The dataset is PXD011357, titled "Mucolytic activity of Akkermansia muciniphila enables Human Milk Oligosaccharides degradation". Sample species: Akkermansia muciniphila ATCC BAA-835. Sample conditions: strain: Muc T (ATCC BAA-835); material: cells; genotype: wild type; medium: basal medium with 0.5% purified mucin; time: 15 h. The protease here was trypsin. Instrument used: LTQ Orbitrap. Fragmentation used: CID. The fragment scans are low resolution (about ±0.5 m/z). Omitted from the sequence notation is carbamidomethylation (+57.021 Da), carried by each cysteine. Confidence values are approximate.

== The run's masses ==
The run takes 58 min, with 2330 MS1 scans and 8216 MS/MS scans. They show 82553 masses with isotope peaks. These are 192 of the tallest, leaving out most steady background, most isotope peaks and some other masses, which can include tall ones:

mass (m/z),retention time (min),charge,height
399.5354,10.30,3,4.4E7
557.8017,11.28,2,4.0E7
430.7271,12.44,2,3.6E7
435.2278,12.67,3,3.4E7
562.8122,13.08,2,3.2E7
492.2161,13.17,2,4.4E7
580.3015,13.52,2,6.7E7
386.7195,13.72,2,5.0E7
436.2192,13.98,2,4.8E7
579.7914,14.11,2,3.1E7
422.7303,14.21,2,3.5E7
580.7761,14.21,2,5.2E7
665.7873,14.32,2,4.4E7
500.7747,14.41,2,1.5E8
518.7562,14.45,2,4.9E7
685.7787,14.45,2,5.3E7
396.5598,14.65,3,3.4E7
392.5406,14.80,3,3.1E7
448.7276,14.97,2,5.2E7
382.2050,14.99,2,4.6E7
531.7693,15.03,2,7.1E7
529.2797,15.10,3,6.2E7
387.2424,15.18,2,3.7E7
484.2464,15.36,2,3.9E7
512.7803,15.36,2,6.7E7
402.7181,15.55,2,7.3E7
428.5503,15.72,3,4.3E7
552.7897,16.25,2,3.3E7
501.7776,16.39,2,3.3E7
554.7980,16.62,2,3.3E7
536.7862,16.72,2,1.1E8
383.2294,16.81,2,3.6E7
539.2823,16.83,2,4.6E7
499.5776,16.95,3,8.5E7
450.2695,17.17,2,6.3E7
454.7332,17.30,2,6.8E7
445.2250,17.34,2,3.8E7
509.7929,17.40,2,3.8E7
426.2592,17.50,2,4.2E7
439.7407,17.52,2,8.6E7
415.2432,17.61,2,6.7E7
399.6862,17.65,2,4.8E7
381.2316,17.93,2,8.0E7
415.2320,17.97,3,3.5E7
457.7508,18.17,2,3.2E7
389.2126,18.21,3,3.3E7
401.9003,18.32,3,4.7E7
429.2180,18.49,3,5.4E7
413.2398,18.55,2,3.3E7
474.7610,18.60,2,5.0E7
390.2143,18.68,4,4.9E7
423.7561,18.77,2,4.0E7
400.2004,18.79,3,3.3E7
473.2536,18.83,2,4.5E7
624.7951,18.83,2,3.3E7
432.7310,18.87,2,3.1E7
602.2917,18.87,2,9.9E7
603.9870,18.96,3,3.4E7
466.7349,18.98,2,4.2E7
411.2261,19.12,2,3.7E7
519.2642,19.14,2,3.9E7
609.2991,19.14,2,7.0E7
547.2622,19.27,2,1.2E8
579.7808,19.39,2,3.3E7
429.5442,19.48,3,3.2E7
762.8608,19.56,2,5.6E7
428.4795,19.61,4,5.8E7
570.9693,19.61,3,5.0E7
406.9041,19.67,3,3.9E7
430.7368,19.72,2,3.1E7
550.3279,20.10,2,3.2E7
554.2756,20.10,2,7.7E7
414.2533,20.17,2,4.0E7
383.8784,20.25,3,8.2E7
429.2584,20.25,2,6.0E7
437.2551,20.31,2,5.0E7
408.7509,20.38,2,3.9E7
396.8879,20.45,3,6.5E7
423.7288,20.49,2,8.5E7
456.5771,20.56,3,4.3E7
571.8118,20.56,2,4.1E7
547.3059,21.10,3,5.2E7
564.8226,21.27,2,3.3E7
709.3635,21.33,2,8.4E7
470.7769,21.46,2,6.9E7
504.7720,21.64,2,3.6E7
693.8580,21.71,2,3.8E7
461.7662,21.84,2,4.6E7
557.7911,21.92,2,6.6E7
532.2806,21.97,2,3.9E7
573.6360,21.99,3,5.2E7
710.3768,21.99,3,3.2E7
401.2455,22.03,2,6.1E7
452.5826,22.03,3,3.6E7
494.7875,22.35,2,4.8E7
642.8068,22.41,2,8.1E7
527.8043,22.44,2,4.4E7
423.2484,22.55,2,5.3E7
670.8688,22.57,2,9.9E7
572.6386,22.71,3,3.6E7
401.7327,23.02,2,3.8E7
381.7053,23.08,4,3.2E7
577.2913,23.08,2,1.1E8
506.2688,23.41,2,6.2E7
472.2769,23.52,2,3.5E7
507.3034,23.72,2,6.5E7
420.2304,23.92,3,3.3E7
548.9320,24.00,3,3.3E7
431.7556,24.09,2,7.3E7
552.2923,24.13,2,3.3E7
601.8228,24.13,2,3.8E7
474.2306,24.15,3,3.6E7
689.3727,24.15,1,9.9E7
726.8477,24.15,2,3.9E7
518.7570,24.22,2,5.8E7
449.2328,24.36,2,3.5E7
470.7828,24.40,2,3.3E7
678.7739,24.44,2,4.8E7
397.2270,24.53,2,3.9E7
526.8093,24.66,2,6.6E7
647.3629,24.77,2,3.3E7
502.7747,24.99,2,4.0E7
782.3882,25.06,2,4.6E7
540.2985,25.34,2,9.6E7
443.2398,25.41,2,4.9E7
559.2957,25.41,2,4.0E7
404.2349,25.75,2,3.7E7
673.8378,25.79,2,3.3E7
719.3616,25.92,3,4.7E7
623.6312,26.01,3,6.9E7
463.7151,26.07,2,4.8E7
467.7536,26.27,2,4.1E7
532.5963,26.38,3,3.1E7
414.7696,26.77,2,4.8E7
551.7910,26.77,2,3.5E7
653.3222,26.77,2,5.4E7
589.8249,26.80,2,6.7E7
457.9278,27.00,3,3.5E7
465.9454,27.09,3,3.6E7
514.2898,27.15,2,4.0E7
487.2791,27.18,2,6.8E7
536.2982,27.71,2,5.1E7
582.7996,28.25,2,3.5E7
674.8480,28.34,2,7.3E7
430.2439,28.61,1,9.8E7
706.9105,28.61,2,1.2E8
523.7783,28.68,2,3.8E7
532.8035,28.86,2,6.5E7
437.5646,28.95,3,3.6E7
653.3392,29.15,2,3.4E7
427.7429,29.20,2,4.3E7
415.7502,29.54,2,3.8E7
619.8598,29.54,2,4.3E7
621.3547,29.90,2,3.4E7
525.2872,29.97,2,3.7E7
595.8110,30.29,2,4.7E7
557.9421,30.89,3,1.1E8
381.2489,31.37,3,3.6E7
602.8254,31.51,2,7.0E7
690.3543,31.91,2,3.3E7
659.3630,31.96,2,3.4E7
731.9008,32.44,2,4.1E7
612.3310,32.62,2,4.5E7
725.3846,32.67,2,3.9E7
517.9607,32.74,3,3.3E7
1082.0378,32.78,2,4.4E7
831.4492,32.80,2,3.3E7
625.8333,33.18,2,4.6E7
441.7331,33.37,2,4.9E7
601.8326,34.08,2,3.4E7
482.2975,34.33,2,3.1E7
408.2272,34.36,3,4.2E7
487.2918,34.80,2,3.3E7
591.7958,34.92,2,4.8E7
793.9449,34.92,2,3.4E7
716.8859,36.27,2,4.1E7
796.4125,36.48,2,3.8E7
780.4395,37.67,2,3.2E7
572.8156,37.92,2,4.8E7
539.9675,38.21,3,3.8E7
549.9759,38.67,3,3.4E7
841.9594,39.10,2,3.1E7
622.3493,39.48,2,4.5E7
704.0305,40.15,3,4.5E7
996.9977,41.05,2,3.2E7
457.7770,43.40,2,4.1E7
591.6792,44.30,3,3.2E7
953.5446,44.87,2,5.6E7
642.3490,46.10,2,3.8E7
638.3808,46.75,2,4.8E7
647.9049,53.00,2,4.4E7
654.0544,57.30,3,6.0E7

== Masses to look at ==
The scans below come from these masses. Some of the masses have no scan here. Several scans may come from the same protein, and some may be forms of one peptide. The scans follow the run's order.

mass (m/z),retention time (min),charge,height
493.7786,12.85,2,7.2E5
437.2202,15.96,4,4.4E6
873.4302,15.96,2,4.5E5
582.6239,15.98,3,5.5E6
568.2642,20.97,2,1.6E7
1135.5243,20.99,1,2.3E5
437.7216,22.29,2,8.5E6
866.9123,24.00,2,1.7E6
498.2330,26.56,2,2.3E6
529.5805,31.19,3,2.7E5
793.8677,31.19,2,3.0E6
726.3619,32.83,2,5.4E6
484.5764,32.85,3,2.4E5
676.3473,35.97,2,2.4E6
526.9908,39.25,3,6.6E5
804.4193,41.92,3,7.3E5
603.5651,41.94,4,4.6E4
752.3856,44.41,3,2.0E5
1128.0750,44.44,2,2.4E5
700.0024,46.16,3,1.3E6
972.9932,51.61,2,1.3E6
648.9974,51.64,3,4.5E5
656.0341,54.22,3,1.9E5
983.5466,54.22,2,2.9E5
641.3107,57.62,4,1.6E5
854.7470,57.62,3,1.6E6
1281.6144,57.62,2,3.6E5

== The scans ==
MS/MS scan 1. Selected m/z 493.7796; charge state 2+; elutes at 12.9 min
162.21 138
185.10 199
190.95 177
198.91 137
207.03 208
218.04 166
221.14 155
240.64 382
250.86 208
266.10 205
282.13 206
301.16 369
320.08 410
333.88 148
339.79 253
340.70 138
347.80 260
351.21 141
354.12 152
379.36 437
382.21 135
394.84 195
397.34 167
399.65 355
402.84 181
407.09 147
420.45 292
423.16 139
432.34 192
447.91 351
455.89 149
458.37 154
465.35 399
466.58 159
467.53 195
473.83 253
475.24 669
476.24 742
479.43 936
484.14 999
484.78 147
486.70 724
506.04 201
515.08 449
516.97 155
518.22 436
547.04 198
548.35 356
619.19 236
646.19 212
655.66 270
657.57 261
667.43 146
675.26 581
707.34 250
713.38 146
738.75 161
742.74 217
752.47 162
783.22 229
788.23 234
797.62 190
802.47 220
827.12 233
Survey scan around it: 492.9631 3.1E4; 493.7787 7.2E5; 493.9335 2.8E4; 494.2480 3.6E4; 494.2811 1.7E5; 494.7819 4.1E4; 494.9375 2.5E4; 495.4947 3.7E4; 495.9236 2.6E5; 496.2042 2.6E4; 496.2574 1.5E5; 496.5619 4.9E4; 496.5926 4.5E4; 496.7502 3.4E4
Best hit: no reliable match

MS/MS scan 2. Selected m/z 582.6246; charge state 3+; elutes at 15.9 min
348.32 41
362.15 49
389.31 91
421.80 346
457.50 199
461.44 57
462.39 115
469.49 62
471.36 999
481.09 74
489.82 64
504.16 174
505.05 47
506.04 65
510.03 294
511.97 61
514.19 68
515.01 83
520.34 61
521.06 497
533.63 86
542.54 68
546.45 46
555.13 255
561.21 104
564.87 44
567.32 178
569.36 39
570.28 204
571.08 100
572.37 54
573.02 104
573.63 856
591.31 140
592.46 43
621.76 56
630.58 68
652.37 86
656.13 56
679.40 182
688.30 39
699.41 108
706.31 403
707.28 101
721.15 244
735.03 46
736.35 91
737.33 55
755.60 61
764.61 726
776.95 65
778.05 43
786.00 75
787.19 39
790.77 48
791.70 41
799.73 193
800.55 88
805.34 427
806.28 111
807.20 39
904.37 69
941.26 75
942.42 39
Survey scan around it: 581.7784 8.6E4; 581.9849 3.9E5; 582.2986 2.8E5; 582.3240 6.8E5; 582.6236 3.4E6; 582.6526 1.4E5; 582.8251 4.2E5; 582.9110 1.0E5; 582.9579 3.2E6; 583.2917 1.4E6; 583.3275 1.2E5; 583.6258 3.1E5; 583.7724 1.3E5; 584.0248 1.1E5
Best hit: FASHRNEVVDSDTLR
Conf.: 99%
Marked peaks:
348.32 41 none
362.15 49 none
389.31 91 y3
421.80 346 b7++
457.50 199 none
461.44 57 none
462.39 115 b8-H2O++
469.49 62 none
471.36 999 b8++
481.09 74 none
489.82 64 none
504.16 174 y4
505.05 47 y4 iso1
506.04 65 none
510.03 294 y13+++
511.97 61 none
514.19 68 none
515.01 83 none
520.34 61 none
521.06 497 b9++
533.63 86 y14+++
542.54 68 none
546.45 46 none
555.13 255 none
561.21 104 none
564.87 44 none
567.32 178 none
569.36 39 none
570.28 204 none
571.08 100 none
572.37 54 none
573.02 104 none
573.63 856 none
591.31 140 y5
592.46 43 y5 iso1
621.76 56 b11++
630.58 68 none
652.37 86 y11++
656.13 56 none
679.40 182 b12++
688.30 39 y6-H2O
699.41 108 none
706.31 403 y6
707.28 101 y6 iso1
721.15 244 y12++ or b13-H2O++
735.03 46 none
736.35 91 none
737.33 55 none
755.60 61 none
764.61 726 y13++
776.95 65 none
778.05 43 none
786.00 75 none
787.19 39 none
790.77 48 none
791.70 41 none
799.73 193 y14++
800.55 88 none
805.34 427 y7
806.28 111 y7 iso1
807.20 39 none
904.37 69 y8
941.26 75 none
942.42 39 none

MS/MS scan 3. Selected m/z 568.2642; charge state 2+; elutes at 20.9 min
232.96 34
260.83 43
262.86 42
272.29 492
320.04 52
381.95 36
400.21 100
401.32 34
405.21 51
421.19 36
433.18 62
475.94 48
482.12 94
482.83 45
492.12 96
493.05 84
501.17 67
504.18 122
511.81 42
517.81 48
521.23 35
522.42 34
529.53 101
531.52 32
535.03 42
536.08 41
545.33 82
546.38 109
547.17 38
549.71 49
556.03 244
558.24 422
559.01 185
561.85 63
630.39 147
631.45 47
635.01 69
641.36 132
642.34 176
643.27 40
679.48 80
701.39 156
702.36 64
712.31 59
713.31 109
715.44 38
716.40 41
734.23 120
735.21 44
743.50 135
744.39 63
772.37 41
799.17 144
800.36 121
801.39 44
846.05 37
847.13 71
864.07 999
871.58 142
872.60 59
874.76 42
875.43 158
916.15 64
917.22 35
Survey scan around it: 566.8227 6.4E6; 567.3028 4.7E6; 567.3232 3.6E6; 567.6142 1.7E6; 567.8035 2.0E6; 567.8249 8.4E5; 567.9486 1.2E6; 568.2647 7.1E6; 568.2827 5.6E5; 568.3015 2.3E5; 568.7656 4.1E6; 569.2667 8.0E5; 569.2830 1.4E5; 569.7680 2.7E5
Best hit: IFDCVNDPR
Conf.: 90%
Marked peaks:
232.96 34 none
260.83 43 none
262.86 42 none
272.29 492 y2
320.04 52 none
381.95 36 none
400.21 100 none
401.32 34 none
405.21 51 none
421.19 36 none
433.18 62 none
475.94 48 none
482.12 94 none
482.83 45 none
492.12 96 none
493.05 84 none
501.17 67 y4
504.18 122 none
511.81 42 none
517.81 48 none
521.23 35 none
522.42 34 none
529.53 101 none
531.52 32 none
535.03 42 none
536.08 41 none
545.33 82 none
546.38 109 none
547.17 38 none
549.71 49 none
556.03 244 none
558.24 422 none
559.01 185 none
561.85 63 none
630.39 147 none
631.45 47 none
635.01 69 none
641.36 132 none
642.34 176 none
643.27 40 none
679.48 80 none
701.39 156 none
702.36 64 none
712.31 59 none
713.31 109 none
715.44 38 none
716.40 41 none
734.23 120 none
735.21 44 none
743.50 135 none
744.39 63 none
772.37 41 none
799.17 144 none
800.36 121 none
801.39 44 none
846.05 37 none
847.13 71 none
864.07 999 b7
871.58 142 none
872.60 59 none
874.76 42 none
875.43 158 y7
916.15 64 none
917.22 35 none

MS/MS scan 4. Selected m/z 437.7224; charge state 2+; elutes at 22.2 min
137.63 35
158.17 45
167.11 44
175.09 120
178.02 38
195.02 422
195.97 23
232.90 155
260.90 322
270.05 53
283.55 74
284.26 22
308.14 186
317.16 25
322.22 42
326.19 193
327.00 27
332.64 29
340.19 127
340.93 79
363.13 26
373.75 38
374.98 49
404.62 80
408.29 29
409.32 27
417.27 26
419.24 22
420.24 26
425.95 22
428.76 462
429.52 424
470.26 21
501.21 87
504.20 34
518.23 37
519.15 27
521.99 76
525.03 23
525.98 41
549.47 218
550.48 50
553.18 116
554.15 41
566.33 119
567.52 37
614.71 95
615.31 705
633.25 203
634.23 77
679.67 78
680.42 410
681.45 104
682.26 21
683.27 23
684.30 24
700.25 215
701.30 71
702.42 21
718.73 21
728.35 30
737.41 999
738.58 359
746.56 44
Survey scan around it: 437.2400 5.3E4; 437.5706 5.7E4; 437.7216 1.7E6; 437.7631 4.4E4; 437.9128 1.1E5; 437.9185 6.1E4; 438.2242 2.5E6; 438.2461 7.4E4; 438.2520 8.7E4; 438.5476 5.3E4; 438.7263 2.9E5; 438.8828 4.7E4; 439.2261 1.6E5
Best hit: HGMNIFR
Conf.: 99%
Marked peaks:
137.63 35 none
158.17 45 y1-NH3
167.11 44 a2
175.09 120 y1
178.02 38 none
195.02 422 b2
195.97 23 none
232.90 155 none
260.90 322 none
270.05 53 none
283.55 74 none
284.26 22 none
308.14 186 b3-H2O
317.16 25 none
322.22 42 y2
326.19 193 b3
327.00 27 none
332.64 29 none
340.19 127 none
340.93 79 none
363.13 26 none
373.75 38 none
374.98 49 none
404.62 80 none
408.29 29 none
409.32 27 none
417.27 26 y3-H2O
419.24 22 none
420.24 26 none
425.95 22 none
428.76 462 precursor-H2O++
429.52 424 none
470.26 21 none
501.21 87 none
504.20 34 none
518.23 37 none
519.15 27 none
521.99 76 none
525.03 23 none
525.98 41 none
549.47 218 y4
550.48 50 y4 iso1
553.18 116 b5
554.15 41 b5 iso1
566.33 119 none
567.52 37 none
614.71 95 none
615.31 705 none
633.25 203 none
634.23 77 none
679.67 78 none
680.42 410 y5
681.45 104 y5 iso1
682.26 21 none
683.27 23 b6-NH3
684.30 24 none
700.25 215 b6
701.30 71 b6 iso1
702.42 21 none
718.73 21 none
728.35 30 none
737.41 999 y6
738.58 359 y6 iso1
746.56 44 none

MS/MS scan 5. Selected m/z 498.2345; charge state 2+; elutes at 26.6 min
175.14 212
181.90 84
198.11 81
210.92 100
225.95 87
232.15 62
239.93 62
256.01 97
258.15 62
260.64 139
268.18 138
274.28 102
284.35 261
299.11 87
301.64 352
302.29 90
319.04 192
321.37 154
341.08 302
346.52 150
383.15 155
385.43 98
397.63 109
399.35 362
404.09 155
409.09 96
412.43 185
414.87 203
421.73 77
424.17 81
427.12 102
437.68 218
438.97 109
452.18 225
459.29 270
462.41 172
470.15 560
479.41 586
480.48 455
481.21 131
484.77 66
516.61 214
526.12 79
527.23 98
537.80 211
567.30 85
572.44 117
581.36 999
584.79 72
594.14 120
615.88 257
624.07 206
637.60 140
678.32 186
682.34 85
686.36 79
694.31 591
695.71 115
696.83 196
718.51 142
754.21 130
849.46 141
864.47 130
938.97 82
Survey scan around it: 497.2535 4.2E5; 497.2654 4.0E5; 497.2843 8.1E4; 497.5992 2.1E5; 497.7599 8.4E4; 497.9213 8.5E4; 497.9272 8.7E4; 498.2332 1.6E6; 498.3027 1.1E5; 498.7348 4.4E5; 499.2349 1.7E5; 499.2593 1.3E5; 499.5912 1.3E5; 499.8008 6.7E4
Best hit: no reliable match

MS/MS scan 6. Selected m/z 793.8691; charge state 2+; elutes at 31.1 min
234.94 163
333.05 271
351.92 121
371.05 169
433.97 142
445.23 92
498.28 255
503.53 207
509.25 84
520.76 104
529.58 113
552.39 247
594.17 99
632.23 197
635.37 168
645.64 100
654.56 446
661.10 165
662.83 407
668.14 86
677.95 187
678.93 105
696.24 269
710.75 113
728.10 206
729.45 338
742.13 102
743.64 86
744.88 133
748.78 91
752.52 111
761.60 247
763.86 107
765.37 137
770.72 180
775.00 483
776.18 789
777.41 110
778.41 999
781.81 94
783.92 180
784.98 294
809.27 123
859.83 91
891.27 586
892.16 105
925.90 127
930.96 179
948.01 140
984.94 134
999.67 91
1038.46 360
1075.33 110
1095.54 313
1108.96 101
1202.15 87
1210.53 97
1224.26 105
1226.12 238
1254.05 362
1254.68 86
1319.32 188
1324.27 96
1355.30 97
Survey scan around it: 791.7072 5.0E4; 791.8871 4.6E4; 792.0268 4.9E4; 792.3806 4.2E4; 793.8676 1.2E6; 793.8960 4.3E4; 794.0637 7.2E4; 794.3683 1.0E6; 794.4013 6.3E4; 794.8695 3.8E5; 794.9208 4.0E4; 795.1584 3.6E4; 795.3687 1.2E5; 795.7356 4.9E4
Best hit: YVNDGFIDCGITGR
Conf.: 99%
Marked peaks:
234.94 163 a2
333.05 271 y3
351.92 121 none
371.05 169 none
433.97 142 none
445.23 92 none
498.28 255 none
503.53 207 none
509.25 84 none
520.76 104 none
529.58 113 none
552.39 247 none
594.17 99 none
632.23 197 none
635.37 168 none
645.64 100 none
654.56 446 none
661.10 165 none
662.83 407 y12++
668.14 86 a6
677.95 187 none
678.93 105 none
696.24 269 b6
710.75 113 none
728.10 206 none
729.45 338 none
742.13 102 none
743.64 86 none
744.88 133 none
748.78 91 none
752.52 111 none
761.60 247 none
763.86 107 none
765.37 137 none
770.72 180 none
775.00 483 none
776.18 789 none
777.41 110 none
778.41 999 y7
781.81 94 none
783.92 180 none
784.98 294 precursor-H2O++
809.27 123 b7
859.83 91 none
891.27 586 y8
892.16 105 y8 iso1
925.90 127 none
930.96 179 none
948.01 140 none
984.94 134 none
999.67 91 none
1038.46 360 y9
1075.33 110 none
1095.54 313 y10
1108.96 101 none
1202.15 87 none
1210.53 97 y11
1224.26 105 none
1226.12 238 none
1254.05 362 none
1254.68 86 b11
1319.32 188 none
1324.27 96 none
1355.30 97 none

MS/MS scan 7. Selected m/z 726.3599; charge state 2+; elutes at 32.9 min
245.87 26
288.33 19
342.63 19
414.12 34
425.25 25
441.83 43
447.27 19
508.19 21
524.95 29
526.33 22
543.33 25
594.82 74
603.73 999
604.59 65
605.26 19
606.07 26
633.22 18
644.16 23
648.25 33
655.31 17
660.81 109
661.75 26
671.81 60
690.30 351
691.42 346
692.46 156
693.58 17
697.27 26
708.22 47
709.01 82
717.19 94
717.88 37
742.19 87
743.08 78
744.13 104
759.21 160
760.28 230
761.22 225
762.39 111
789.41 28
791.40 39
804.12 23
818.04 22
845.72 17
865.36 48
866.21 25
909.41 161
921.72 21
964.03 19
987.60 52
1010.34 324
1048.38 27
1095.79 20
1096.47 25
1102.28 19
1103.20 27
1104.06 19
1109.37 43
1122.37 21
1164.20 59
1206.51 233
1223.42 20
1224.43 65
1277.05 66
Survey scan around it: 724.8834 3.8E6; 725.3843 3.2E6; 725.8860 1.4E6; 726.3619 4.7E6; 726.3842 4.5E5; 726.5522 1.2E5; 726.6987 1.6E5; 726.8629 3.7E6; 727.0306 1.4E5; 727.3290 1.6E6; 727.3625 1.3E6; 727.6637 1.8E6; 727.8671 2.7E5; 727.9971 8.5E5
Best hit: MNPVTFNCTVLR
Conf.: 99%
Marked peaks:
245.87 26 b2
288.33 19 none
342.63 19 none
414.12 34 a4
425.25 25 b4-NH3
441.83 43 none
447.27 19 none
508.19 21 none
524.95 29 none
526.33 22 b5-NH3
543.33 25 b5
594.82 74 none
603.73 999 y10++
604.59 65 none
605.26 19 none
606.07 26 none
633.22 18 none
644.16 23 none
648.25 33 y5
655.31 17 none
660.81 109 y11++
661.75 26 none
671.81 60 none
690.30 351 b6
691.42 346 none
692.46 156 none
693.58 17 none
697.27 26 none
708.22 47 none
709.01 82 none
717.19 94 precursor-H2O++
717.88 37 none
742.19 87 none
743.08 78 none
744.13 104 none
759.21 160 none
760.28 230 none
761.22 225 none
762.39 111 none
789.41 28 none
791.40 39 none
804.12 23 b7
818.04 22 none
845.72 17 none
865.36 48 none
866.21 25 none
909.41 161 y7
921.72 21 none
964.03 19 none
987.60 52 none
1010.34 324 y8
1048.38 27 b9-NH3
1095.79 20 none
1096.47 25 none
1102.28 19 none
1103.20 27 none
1104.06 19 none
1109.37 43 y9
1122.37 21 none
1164.20 59 none
1206.51 233 y10
1223.42 20 none
1224.43 65 none
1277.05 66 none

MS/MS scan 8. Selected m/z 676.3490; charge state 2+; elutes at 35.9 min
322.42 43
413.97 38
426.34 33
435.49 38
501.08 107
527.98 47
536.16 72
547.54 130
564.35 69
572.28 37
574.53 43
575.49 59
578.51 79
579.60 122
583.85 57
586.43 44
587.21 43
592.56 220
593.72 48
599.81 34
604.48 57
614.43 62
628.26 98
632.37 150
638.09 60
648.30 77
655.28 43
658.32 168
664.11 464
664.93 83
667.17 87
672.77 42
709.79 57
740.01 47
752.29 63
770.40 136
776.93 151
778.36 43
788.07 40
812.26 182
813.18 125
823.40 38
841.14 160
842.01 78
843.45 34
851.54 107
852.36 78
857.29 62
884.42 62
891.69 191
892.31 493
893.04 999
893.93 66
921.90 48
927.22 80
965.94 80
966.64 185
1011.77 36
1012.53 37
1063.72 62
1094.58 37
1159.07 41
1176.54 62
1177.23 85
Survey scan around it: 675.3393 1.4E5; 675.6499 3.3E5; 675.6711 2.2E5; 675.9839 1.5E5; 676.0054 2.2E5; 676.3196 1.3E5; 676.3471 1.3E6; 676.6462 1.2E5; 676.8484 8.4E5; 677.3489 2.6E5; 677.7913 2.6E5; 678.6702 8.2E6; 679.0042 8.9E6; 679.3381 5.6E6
Best hit: GSLQDSTVELFR
Conf.: 99%
Marked peaks:
322.42 43 none
413.97 38 none
426.34 33 none
435.49 38 none
501.08 107 b5
527.98 47 none
536.16 72 none
547.54 130 none
564.35 69 y4
572.28 37 none
574.53 43 none
575.49 59 none
578.51 79 none
579.60 122 none
583.85 57 none
586.43 44 none
587.21 43 none
592.56 220 none
593.72 48 none
599.81 34 none
604.48 57 none
614.43 62 none
628.26 98 none
632.37 150 none
638.09 60 none
648.30 77 none
655.28 43 none
658.32 168 none
664.11 464 none
664.93 83 none
667.17 87 precursor-H2O++
672.77 42 none
709.79 57 none
740.01 47 none
752.29 63 none
770.40 136 b8-H2O
776.93 151 none
778.36 43 none
788.07 40 none
812.26 182 none
813.18 125 none
823.40 38 none
841.14 160 none
842.01 78 none
843.45 34 none
851.54 107 y7
852.36 78 none
857.29 62 none
884.42 62 none
891.69 191 none
892.31 493 none
893.04 999 none
893.93 66 none
921.90 48 none
927.22 80 none
965.94 80 none
966.64 185 y8
1011.77 36 none
1012.53 37 b10-H2O
1063.72 62 none
1094.58 37 y9
1159.07 41 none
1176.54 62 none
1177.23 85 none

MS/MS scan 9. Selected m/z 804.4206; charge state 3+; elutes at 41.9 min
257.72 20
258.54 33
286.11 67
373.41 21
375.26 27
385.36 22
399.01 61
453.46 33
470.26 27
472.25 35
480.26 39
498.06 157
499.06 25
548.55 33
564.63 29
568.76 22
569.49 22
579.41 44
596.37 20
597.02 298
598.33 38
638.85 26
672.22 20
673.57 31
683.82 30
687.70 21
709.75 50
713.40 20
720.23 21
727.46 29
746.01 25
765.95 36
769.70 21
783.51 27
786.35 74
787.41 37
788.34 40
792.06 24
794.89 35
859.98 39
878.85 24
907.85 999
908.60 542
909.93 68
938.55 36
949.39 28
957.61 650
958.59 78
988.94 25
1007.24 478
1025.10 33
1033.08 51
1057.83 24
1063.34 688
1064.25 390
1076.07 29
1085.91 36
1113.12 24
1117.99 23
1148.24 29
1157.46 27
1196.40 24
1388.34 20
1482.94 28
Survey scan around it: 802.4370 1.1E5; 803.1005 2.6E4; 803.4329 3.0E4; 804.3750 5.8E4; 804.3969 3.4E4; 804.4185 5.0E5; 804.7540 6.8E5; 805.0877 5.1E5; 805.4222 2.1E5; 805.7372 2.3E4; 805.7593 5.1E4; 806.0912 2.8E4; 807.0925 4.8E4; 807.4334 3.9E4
Best hit: WVLVVPENSPITCAEDLQGKR
Conf.: 90%
Marked peaks:
257.72 20 none
258.54 33 none
286.11 67 none
373.41 21 none
375.26 27 none
385.36 22 none
399.01 61 b3
453.46 33 none
470.26 27 none
472.25 35 none
480.26 39 none
498.06 157 b4
499.06 25 b4 iso1
548.55 33 none
564.63 29 none
568.76 22 none
569.49 22 none
579.41 44 none
596.37 20 none
597.02 298 b5
598.33 38 none
638.85 26 none
672.22 20 none
673.57 31 none
683.82 30 none
687.70 21 none
709.75 50 none
713.40 20 none
720.23 21 none
727.46 29 none
746.01 25 none
765.95 36 none
769.70 21 none
783.51 27 none
786.35 74 none
787.41 37 none
788.34 40 none
792.06 24 none
794.89 35 y14++
859.98 39 none
878.85 24 none
907.85 999 y16++
908.60 542 none
909.93 68 none
938.55 36 none
949.39 28 none
957.61 650 y17++
958.59 78 none
988.94 25 none
1007.24 478 y18++
1025.10 33 none
1033.08 51 none
1057.83 24 none
1063.34 688 y19++
1064.25 390 none
1076.07 29 none
1085.91 36 none
1113.12 24 y20++
1117.99 23 none
1148.24 29 none
1157.46 27 none
1196.40 24 none
1388.34 20 none
1482.94 28 none

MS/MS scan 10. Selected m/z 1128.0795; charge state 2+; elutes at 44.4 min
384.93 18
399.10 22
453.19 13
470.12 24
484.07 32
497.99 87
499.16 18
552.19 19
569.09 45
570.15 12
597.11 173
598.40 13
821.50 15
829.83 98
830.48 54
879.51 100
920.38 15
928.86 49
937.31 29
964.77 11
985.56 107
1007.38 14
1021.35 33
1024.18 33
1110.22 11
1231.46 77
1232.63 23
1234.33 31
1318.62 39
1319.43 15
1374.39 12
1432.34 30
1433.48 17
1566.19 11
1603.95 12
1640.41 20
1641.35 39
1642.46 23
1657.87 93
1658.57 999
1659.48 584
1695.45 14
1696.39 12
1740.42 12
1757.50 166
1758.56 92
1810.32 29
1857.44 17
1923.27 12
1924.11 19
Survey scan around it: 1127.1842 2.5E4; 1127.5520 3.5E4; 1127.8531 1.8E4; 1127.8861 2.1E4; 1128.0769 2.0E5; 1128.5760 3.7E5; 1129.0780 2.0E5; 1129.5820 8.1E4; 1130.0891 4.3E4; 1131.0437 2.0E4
Against scan 9, this peptide measures about 156.10 Da lighter. The peaks in common include that scan's b3, b4 and b5. Moved by the same mass, divided by the ion's charge: scan 9's y16++ to 829.83 (y15++ here), y17++ to 879.51 (y16++ here), y18++ to 928.86 (y17++ here), y19++ to 985.56 (y18++ here).
Best hit: WVLVVPENSPITCAEDLQGK
Conf.: 99%
Marked peaks:
384.93 18 none
399.10 22 b3
453.19 13 none
470.12 24 a4
484.07 32 none
497.99 87 b4
499.16 18 b4 iso1
552.19 19 none
569.09 45 a5
570.15 12 none
597.11 173 b5
598.40 13 none
821.50 15 none
829.83 98 y15++
830.48 54 none
879.51 100 y16++
920.38 15 none
928.86 49 y17++
937.31 29 b8
964.77 11 none
985.56 107 y18++
1007.38 14 none
1021.35 33 y9
1024.18 33 b9
1110.22 11 none
1231.46 77 y11
1232.63 23 y11 iso1
1234.33 31 b11
1318.62 39 none
1319.43 15 none
1374.39 12 none
1432.34 30 y13
1433.48 17 y13 iso1
1566.19 11 none
1603.95 12 none
1640.41 20 y15-H2O
1641.35 39 y15-NH3
1642.46 23 y15-NH3 iso1
1657.87 93 none
1658.57 999 y15
1659.48 584 y15 iso1
1695.45 14 none
1696.39 12 none
1740.42 12 none
1757.50 166 y16
1758.56 92 y16 iso1
1810.32 29 none
1857.44 17 none
1923.27 12 none
1924.11 19 none

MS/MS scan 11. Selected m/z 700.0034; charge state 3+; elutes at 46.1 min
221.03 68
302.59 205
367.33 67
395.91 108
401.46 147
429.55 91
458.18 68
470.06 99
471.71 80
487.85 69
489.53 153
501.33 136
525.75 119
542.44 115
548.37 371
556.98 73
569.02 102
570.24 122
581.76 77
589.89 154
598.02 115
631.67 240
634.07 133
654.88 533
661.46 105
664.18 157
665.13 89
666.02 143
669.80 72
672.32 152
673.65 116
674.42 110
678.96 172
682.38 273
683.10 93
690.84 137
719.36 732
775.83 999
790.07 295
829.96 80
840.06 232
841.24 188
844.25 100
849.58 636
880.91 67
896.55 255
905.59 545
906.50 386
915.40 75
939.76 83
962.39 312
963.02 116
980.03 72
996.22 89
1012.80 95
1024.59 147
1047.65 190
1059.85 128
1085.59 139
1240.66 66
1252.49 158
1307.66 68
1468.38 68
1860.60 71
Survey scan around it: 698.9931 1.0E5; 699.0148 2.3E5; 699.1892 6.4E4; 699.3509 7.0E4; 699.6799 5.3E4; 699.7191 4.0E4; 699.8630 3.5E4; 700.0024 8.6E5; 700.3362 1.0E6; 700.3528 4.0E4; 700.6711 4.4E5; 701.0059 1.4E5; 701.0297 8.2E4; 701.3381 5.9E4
Best hit: GYRPTCDDDDLELFLIR
Conf.: 99%
Marked peaks:
221.03 68 b2
302.59 205 none
367.33 67 none
395.91 108 y6++
401.46 147 y3
429.55 91 none
458.18 68 none
470.06 99 none
471.71 80 none
487.85 69 none
489.53 153 none
501.33 136 none
525.75 119 none
542.44 115 none
548.37 371 y4
556.98 73 none
569.02 102 none
570.24 122 none
581.76 77 none
589.89 154 none
598.02 115 b10++
631.67 240 none
634.07 133 none
654.88 533 b11++
661.46 105 y5
664.18 157 none
665.13 89 none
666.02 143 none
669.80 72 none
672.32 152 none
673.65 116 none
674.42 110 none
678.96 172 none
682.38 273 y11++
683.10 93 none
690.84 137 none
719.36 732 b12++
775.83 999 b13++
790.07 295 none
829.96 80 none
840.06 232 none
841.24 188 none
844.25 100 none
849.58 636 b14++
880.91 67 none
896.55 255 none
905.59 545 b15++
906.50 386 none
915.40 75 none
939.76 83 y15++
962.39 312 b16++
963.02 116 none
980.03 72 none
996.22 89 none
1012.80 95 none
1024.59 147 none
1047.65 190 none
1059.85 128 none
1085.59 139 none
1240.66 66 none
1252.49 158 none
1307.66 68 none
1468.38 68 none
1860.60 71 none

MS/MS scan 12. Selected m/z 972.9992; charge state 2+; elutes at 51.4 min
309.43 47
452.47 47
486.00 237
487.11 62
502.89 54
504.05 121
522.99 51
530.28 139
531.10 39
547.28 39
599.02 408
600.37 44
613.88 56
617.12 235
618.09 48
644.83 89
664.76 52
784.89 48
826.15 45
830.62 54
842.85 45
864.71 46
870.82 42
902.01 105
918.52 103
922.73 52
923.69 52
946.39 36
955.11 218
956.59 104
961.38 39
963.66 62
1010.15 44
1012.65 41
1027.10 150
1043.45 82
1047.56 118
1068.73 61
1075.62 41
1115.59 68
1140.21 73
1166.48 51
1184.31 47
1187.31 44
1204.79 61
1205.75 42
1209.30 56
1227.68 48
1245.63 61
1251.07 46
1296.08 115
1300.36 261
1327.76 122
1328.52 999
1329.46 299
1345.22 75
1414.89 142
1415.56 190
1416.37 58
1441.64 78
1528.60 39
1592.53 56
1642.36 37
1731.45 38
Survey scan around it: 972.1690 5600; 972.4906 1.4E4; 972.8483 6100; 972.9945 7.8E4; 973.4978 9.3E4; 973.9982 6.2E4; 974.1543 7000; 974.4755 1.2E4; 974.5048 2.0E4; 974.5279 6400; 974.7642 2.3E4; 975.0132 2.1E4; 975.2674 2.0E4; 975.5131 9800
Best hit: TLAFAIPALECIDPEER
Conf.: 90%
Marked peaks:
309.43 47 none
452.47 47 none
486.00 237 b5-H2O
487.11 62 b5-H2O iso1
502.89 54 none
504.05 121 b5
522.99 51 none
530.28 139 y4
531.10 39 y4 iso1
547.28 39 none
599.02 408 b6-H2O
600.37 44 none
613.88 56 none
617.12 235 b6
618.09 48 b6 iso1
644.83 89 none
664.76 52 y11++
784.89 48 none
826.15 45 none
830.62 54 none
842.85 45 none
864.71 46 none
870.82 42 none
902.01 105 none
918.52 103 y7
922.73 52 none
923.69 52 none
946.39 36 none
955.11 218 none
956.59 104 none
961.38 39 none
963.66 62 none
1010.15 44 none
1012.65 41 none
1027.10 150 none
1043.45 82 none
1047.56 118 y8
1068.73 61 none
1075.62 41 none
1115.59 68 none
1140.21 73 none
1166.48 51 none
1184.31 47 none
1187.31 44 b11
1204.79 61 none
1205.75 42 none
1209.30 56 none
1227.68 48 none
1245.63 61 none
1251.07 46 none
1296.08 115 none
1300.36 261 b12
1327.76 122 none
1328.52 999 y11
1329.46 299 y11 iso1
1345.22 75 none
1414.89 142 none
1415.56 190 b13
1416.37 58 b13 iso1
1441.64 78 y12
1528.60 39 none
1592.53 56 none
1642.36 37 none
1731.45 38 none

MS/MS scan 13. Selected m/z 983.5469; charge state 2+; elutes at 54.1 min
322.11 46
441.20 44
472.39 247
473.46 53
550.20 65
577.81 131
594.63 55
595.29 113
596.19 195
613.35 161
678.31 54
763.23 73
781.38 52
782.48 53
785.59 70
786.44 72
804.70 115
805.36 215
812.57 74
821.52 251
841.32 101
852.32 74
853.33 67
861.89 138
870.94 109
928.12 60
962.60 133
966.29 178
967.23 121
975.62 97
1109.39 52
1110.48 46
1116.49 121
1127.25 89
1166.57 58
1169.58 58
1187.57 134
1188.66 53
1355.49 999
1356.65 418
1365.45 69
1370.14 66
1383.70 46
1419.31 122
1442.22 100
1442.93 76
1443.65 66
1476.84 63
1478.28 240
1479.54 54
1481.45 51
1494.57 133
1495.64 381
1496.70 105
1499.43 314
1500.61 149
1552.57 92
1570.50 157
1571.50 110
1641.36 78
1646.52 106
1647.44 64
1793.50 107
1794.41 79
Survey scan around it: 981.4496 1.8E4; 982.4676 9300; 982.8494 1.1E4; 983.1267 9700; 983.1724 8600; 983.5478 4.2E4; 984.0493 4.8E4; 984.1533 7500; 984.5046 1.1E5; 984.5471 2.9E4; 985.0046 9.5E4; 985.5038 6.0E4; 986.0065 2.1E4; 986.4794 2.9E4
Best hit: MNLPAASLNGLVEALPSLR
Conf.: 60%
Marked peaks:
322.11 46 none
441.20 44 none
472.39 247 y4
473.46 53 y4 iso1
550.20 65 none
577.81 131 none
594.63 55 none
595.29 113 none
596.19 195 none
613.35 161 none
678.31 54 none
763.23 73 none
781.38 52 b8-NH3
782.48 53 none
785.59 70 y7
786.44 72 none
804.70 115 y16++
805.36 215 none
812.57 74 none
821.52 251 none
841.32 101 none
852.32 74 none
853.33 67 none
861.89 138 none
870.94 109 none
928.12 60 none
962.60 133 none
966.29 178 none
967.23 121 none
975.62 97 none
1109.39 52 none
1110.48 46 none
1116.49 121 none
1127.25 89 none
1166.57 58 none
1169.58 58 none
1187.57 134 none
1188.66 53 none
1355.49 999 none
1356.65 418 none
1365.45 69 none
1370.14 66 none
1383.70 46 none
1419.31 122 none
1442.22 100 none
1442.93 76 none
1443.65 66 none
1476.84 63 b15-H2O
1478.28 240 none
1479.54 54 none
1481.45 51 none
1494.57 133 b15
1495.64 381 none
1496.70 105 none
1499.43 314 none
1500.61 149 none
1552.57 92 none
1570.50 157 none
1571.50 110 none
1641.36 78 none
1646.52 106 none
1647.44 64 none
1793.50 107 none
1794.41 79 none

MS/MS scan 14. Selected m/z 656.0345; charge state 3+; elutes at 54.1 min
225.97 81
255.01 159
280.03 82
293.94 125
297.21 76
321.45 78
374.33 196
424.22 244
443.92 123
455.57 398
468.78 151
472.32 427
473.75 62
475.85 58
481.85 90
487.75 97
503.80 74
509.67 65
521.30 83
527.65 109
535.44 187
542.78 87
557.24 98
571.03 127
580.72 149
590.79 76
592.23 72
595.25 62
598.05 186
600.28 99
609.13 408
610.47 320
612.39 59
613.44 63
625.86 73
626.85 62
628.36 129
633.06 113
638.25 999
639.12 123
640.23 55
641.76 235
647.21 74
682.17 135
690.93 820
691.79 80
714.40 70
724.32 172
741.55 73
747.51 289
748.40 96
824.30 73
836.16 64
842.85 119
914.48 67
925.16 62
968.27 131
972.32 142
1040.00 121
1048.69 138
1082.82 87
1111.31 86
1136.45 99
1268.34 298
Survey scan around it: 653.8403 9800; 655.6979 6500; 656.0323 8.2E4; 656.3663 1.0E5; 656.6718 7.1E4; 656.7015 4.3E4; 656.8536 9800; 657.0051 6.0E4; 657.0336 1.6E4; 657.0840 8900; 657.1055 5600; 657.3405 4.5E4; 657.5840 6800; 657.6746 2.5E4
Best hit: MNLPAASLNGLVEALPSLR
Conf.: 85%
Marked peaks:
225.97 81 none
255.01 159 none
280.03 82 none
293.94 125 none
297.21 76 none
321.45 78 none
374.33 196 none
424.22 244 none
443.92 123 none
455.57 398 none
468.78 151 none
472.32 427 y4
473.75 62 none
475.85 58 none
481.85 90 none
487.75 97 none
503.80 74 none
509.67 65 none
521.30 83 none
527.65 109 none
535.44 187 none
542.78 87 none
557.24 98 none
571.03 127 none
580.72 149 none
590.79 76 none
592.23 72 none
595.25 62 none
598.05 186 none
600.28 99 none
609.13 408 none
610.47 320 none
612.39 59 none
613.44 63 none
625.86 73 none
626.85 62 none
628.36 129 none
633.06 113 none
638.25 999 none
639.12 123 none
640.23 55 none
641.76 235 y12++
647.21 74 none
682.17 135 none
690.93 820 b14++
691.79 80 none
714.40 70 none
724.32 172 none
741.55 73 none
747.51 289 none
748.40 96 none
824.30 73 none
836.16 64 none
842.85 119 none
914.48 67 none
925.16 62 none
968.27 131 none
972.32 142 none
1040.00 121 none
1048.69 138 none
1082.82 87 none
1111.31 86 none
1136.45 99 none
1268.34 298 none

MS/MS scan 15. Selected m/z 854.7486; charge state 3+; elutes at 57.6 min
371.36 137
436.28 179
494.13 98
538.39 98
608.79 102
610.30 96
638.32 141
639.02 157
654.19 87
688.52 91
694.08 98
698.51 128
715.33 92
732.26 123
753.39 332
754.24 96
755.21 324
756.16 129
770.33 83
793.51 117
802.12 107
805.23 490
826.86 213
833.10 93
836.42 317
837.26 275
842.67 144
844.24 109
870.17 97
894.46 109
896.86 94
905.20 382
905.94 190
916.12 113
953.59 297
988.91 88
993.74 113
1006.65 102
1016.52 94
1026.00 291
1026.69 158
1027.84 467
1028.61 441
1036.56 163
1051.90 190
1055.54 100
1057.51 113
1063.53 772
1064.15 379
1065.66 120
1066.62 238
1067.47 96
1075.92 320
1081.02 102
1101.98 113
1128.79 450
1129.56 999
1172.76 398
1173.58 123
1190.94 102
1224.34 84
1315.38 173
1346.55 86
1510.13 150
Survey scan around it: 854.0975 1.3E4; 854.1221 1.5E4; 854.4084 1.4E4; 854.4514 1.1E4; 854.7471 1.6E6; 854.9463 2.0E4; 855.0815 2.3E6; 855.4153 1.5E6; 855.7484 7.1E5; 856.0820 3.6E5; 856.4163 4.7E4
Best hit: GQNIVGYTNYADDVVEAFVAMSAK
Conf.: 90%
Marked peaks:
371.36 137 none
436.28 179 y4
494.13 98 none
538.39 98 none
608.79 102 none
610.30 96 none
638.32 141 none
639.02 157 none
654.19 87 none
688.52 91 none
694.08 98 none
698.51 128 none
715.33 92 b7-NH3
732.26 123 b7
753.39 332 y7
754.24 96 y7 iso1
755.21 324 none
756.16 129 none
770.33 83 none
793.51 117 none
802.12 107 none
805.23 490 b15++
826.86 213 none
833.10 93 none
836.42 317 none
837.26 275 none
842.67 144 none
844.24 109 none
870.17 97 b16++
894.46 109 none
896.86 94 none
905.20 382 b17++
905.94 190 none
916.12 113 y17++
953.59 297 y9
988.91 88 none
993.74 113 none
1006.65 102 none
1016.52 94 none
1026.00 291 y19++
1026.69 158 none
1027.84 467 none
1028.61 441 none
1036.56 163 none
1051.90 190 none
1055.54 100 none
1057.51 113 none
1063.53 772 none
1064.15 379 b20++
1065.66 120 none
1066.62 238 none
1067.47 96 none
1075.92 320 y20++
1081.02 102 none
1101.98 113 none
1128.79 450 none
1129.56 999 b21++
1172.76 398 b22++
1173.58 123 none
1190.94 102 none
1224.34 84 none
1315.38 173 none
1346.55 86 none
1510.13 150 none

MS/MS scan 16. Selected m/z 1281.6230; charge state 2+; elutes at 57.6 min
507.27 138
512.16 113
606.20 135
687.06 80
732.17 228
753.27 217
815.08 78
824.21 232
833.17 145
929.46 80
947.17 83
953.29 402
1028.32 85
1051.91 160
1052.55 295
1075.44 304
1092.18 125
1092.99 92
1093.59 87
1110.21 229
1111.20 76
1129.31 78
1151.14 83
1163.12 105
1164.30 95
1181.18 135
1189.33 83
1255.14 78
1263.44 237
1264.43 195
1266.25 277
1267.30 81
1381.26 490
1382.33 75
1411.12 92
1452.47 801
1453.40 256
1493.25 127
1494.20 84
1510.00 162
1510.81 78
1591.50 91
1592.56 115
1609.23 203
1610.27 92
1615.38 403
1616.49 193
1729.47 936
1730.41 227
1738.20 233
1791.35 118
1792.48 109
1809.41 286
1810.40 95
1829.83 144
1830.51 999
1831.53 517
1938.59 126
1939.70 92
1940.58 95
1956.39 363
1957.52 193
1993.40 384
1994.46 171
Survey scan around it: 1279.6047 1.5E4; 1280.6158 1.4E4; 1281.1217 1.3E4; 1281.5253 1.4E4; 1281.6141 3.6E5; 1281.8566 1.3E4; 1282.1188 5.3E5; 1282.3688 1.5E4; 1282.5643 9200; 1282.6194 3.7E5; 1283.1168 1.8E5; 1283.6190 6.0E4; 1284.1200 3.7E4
The same neutral mass as scan 15, in a different charge state and at about the same time. The peaks in common include scan 15's b7, y7, y9 and y20++.
Best hit: GQNIVGYTNYADDVVEAFVAMSAK
Conf.: 90%
Marked peaks:
507.27 138 none
512.16 113 b5
606.20 135 y6
687.06 80 none
732.17 228 b7
753.27 217 y7
815.08 78 b8-H2O
824.21 232 y8
833.17 145 b8
929.46 80 none
947.17 83 b9
953.29 402 y9
1028.32 85 none
1051.91 160 none
1052.55 295 none
1075.44 304 y20++
1092.18 125 b10-H2O
1092.99 92 b10-H2O iso1
1093.59 87 none
1110.21 229 b10
1111.20 76 b10 iso1
1129.31 78 none
1151.14 83 y11
1163.12 105 b11-H2O
1164.30 95 none
1181.18 135 b11
1189.33 83 none
1255.14 78 none
1263.44 237 none
1264.43 195 none
1266.25 277 y12
1267.30 81 y12 iso1
1381.26 490 y13
1382.33 75 y13 iso1
1411.12 92 b13
1452.47 801 y14
1453.40 256 y14 iso1
1493.25 127 b14-NH3
1494.20 84 b14-NH3 iso1
1510.00 162 none
1510.81 78 none
1591.50 91 b15-H2O
1592.56 115 b15-NH3
1609.23 203 none
1610.27 92 none
1615.38 403 y15
1616.49 193 y15 iso1
1729.47 936 y16
1730.41 227 y16 iso1
1738.20 233 none
1791.35 118 none
1792.48 109 none
1809.41 286 b17
1810.40 95 b17 iso1
1829.83 144 none
1830.51 999 y17
1831.53 517 y17 iso1
1938.59 126 b18-H2O
1939.70 92 b18-H2O iso1
1940.58 95 none
1956.39 363 none
1957.52 193 none
1993.40 384 none
1994.46 171 none

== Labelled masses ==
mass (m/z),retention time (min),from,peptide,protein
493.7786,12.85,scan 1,not assigned,-
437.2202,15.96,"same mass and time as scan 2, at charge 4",FASHRNEVVDSDTLR,Methylmalonyl-CoA carboxytransferase (B2UP73)
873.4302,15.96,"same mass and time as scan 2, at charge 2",FASHRNEVVDSDTLR,Methylmalonyl-CoA carboxytransferase (B2UP73)
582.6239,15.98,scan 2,FASHRNEVVDSDTLR,Methylmalonyl-CoA carboxytransferase (B2UP73)
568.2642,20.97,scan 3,IFDCVNDPR,Methylmalonyl-CoA carboxytransferase (B2UP73)
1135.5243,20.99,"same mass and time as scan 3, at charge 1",IFDCVNDPR,Methylmalonyl-CoA carboxytransferase (B2UP73)
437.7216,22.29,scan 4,HGMNIFR,Methylmalonyl-CoA carboxytransferase (B2UP73)
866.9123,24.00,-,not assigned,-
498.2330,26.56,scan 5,not assigned,-
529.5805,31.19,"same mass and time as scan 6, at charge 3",YVNDGFIDCGITGR,hisG
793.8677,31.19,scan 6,YVNDGFIDCGITGR,hisG
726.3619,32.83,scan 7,MNPVTFNCTVLR,Methylmalonyl-CoA carboxytransferase (B2UP73)
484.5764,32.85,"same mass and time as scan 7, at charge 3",MNPVTFNCTVLR,Methylmalonyl-CoA carboxytransferase (B2UP73)
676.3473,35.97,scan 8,GSLQDSTVELFR,hisG
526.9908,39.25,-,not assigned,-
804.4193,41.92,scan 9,WVLVVPENSPITCAEDLQGKR,hisG
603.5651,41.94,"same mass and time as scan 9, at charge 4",WVLVVPENSPITCAEDLQGKR,hisG
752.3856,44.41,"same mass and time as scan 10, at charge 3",WVLVVPENSPITCAEDLQGK,hisG
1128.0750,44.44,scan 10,WVLVVPENSPITCAEDLQGK,hisG
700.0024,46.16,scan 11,GYRPTCDDDDLELFLIR,hisG
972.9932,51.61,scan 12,TLAFAIPALECIDPEER,RNA helicase (B2UNH8)
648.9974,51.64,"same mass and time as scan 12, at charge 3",TLAFAIPALECIDPEER,RNA helicase (B2UNH8)
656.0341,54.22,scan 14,MNLPAASLNGLVEALPSLR,hisG
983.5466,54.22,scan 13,MNLPAASLNGLVEALPSLR (uncertain),"hisG, if the peptide is right"
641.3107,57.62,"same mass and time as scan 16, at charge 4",GQNIVGYTNYADDVVEAFVAMSAK,Methylmalonyl-CoA carboxytransferase (B2UP73)
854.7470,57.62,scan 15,GQNIVGYTNYADDVVEAFVAMSAK,Methylmalonyl-CoA carboxytransferase (B2UP73)
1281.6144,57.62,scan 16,GQNIVGYTNYADDVVEAFVAMSAK,Methylmalonyl-CoA carboxytransferase (B2UP73)

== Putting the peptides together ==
- Scans 2, 3, 4, 7, 15 and 16: 5 peptides of Methylmalonyl-CoA carboxytransferase (Amuc_2034, B2UP73). These scans cover residues 1-12, 84-123 and 280-294 of its 507 residues.
- Scans 6, 8, 9, 10, 11 and 14: 6 peptides of ATP phosphoribosyltransferase (hisG, B2UR48). These scans cover residues 12-23, 35-51, 58-71, 99-119 and 224-242 of its 291 residues. Scan 13 may belong here too.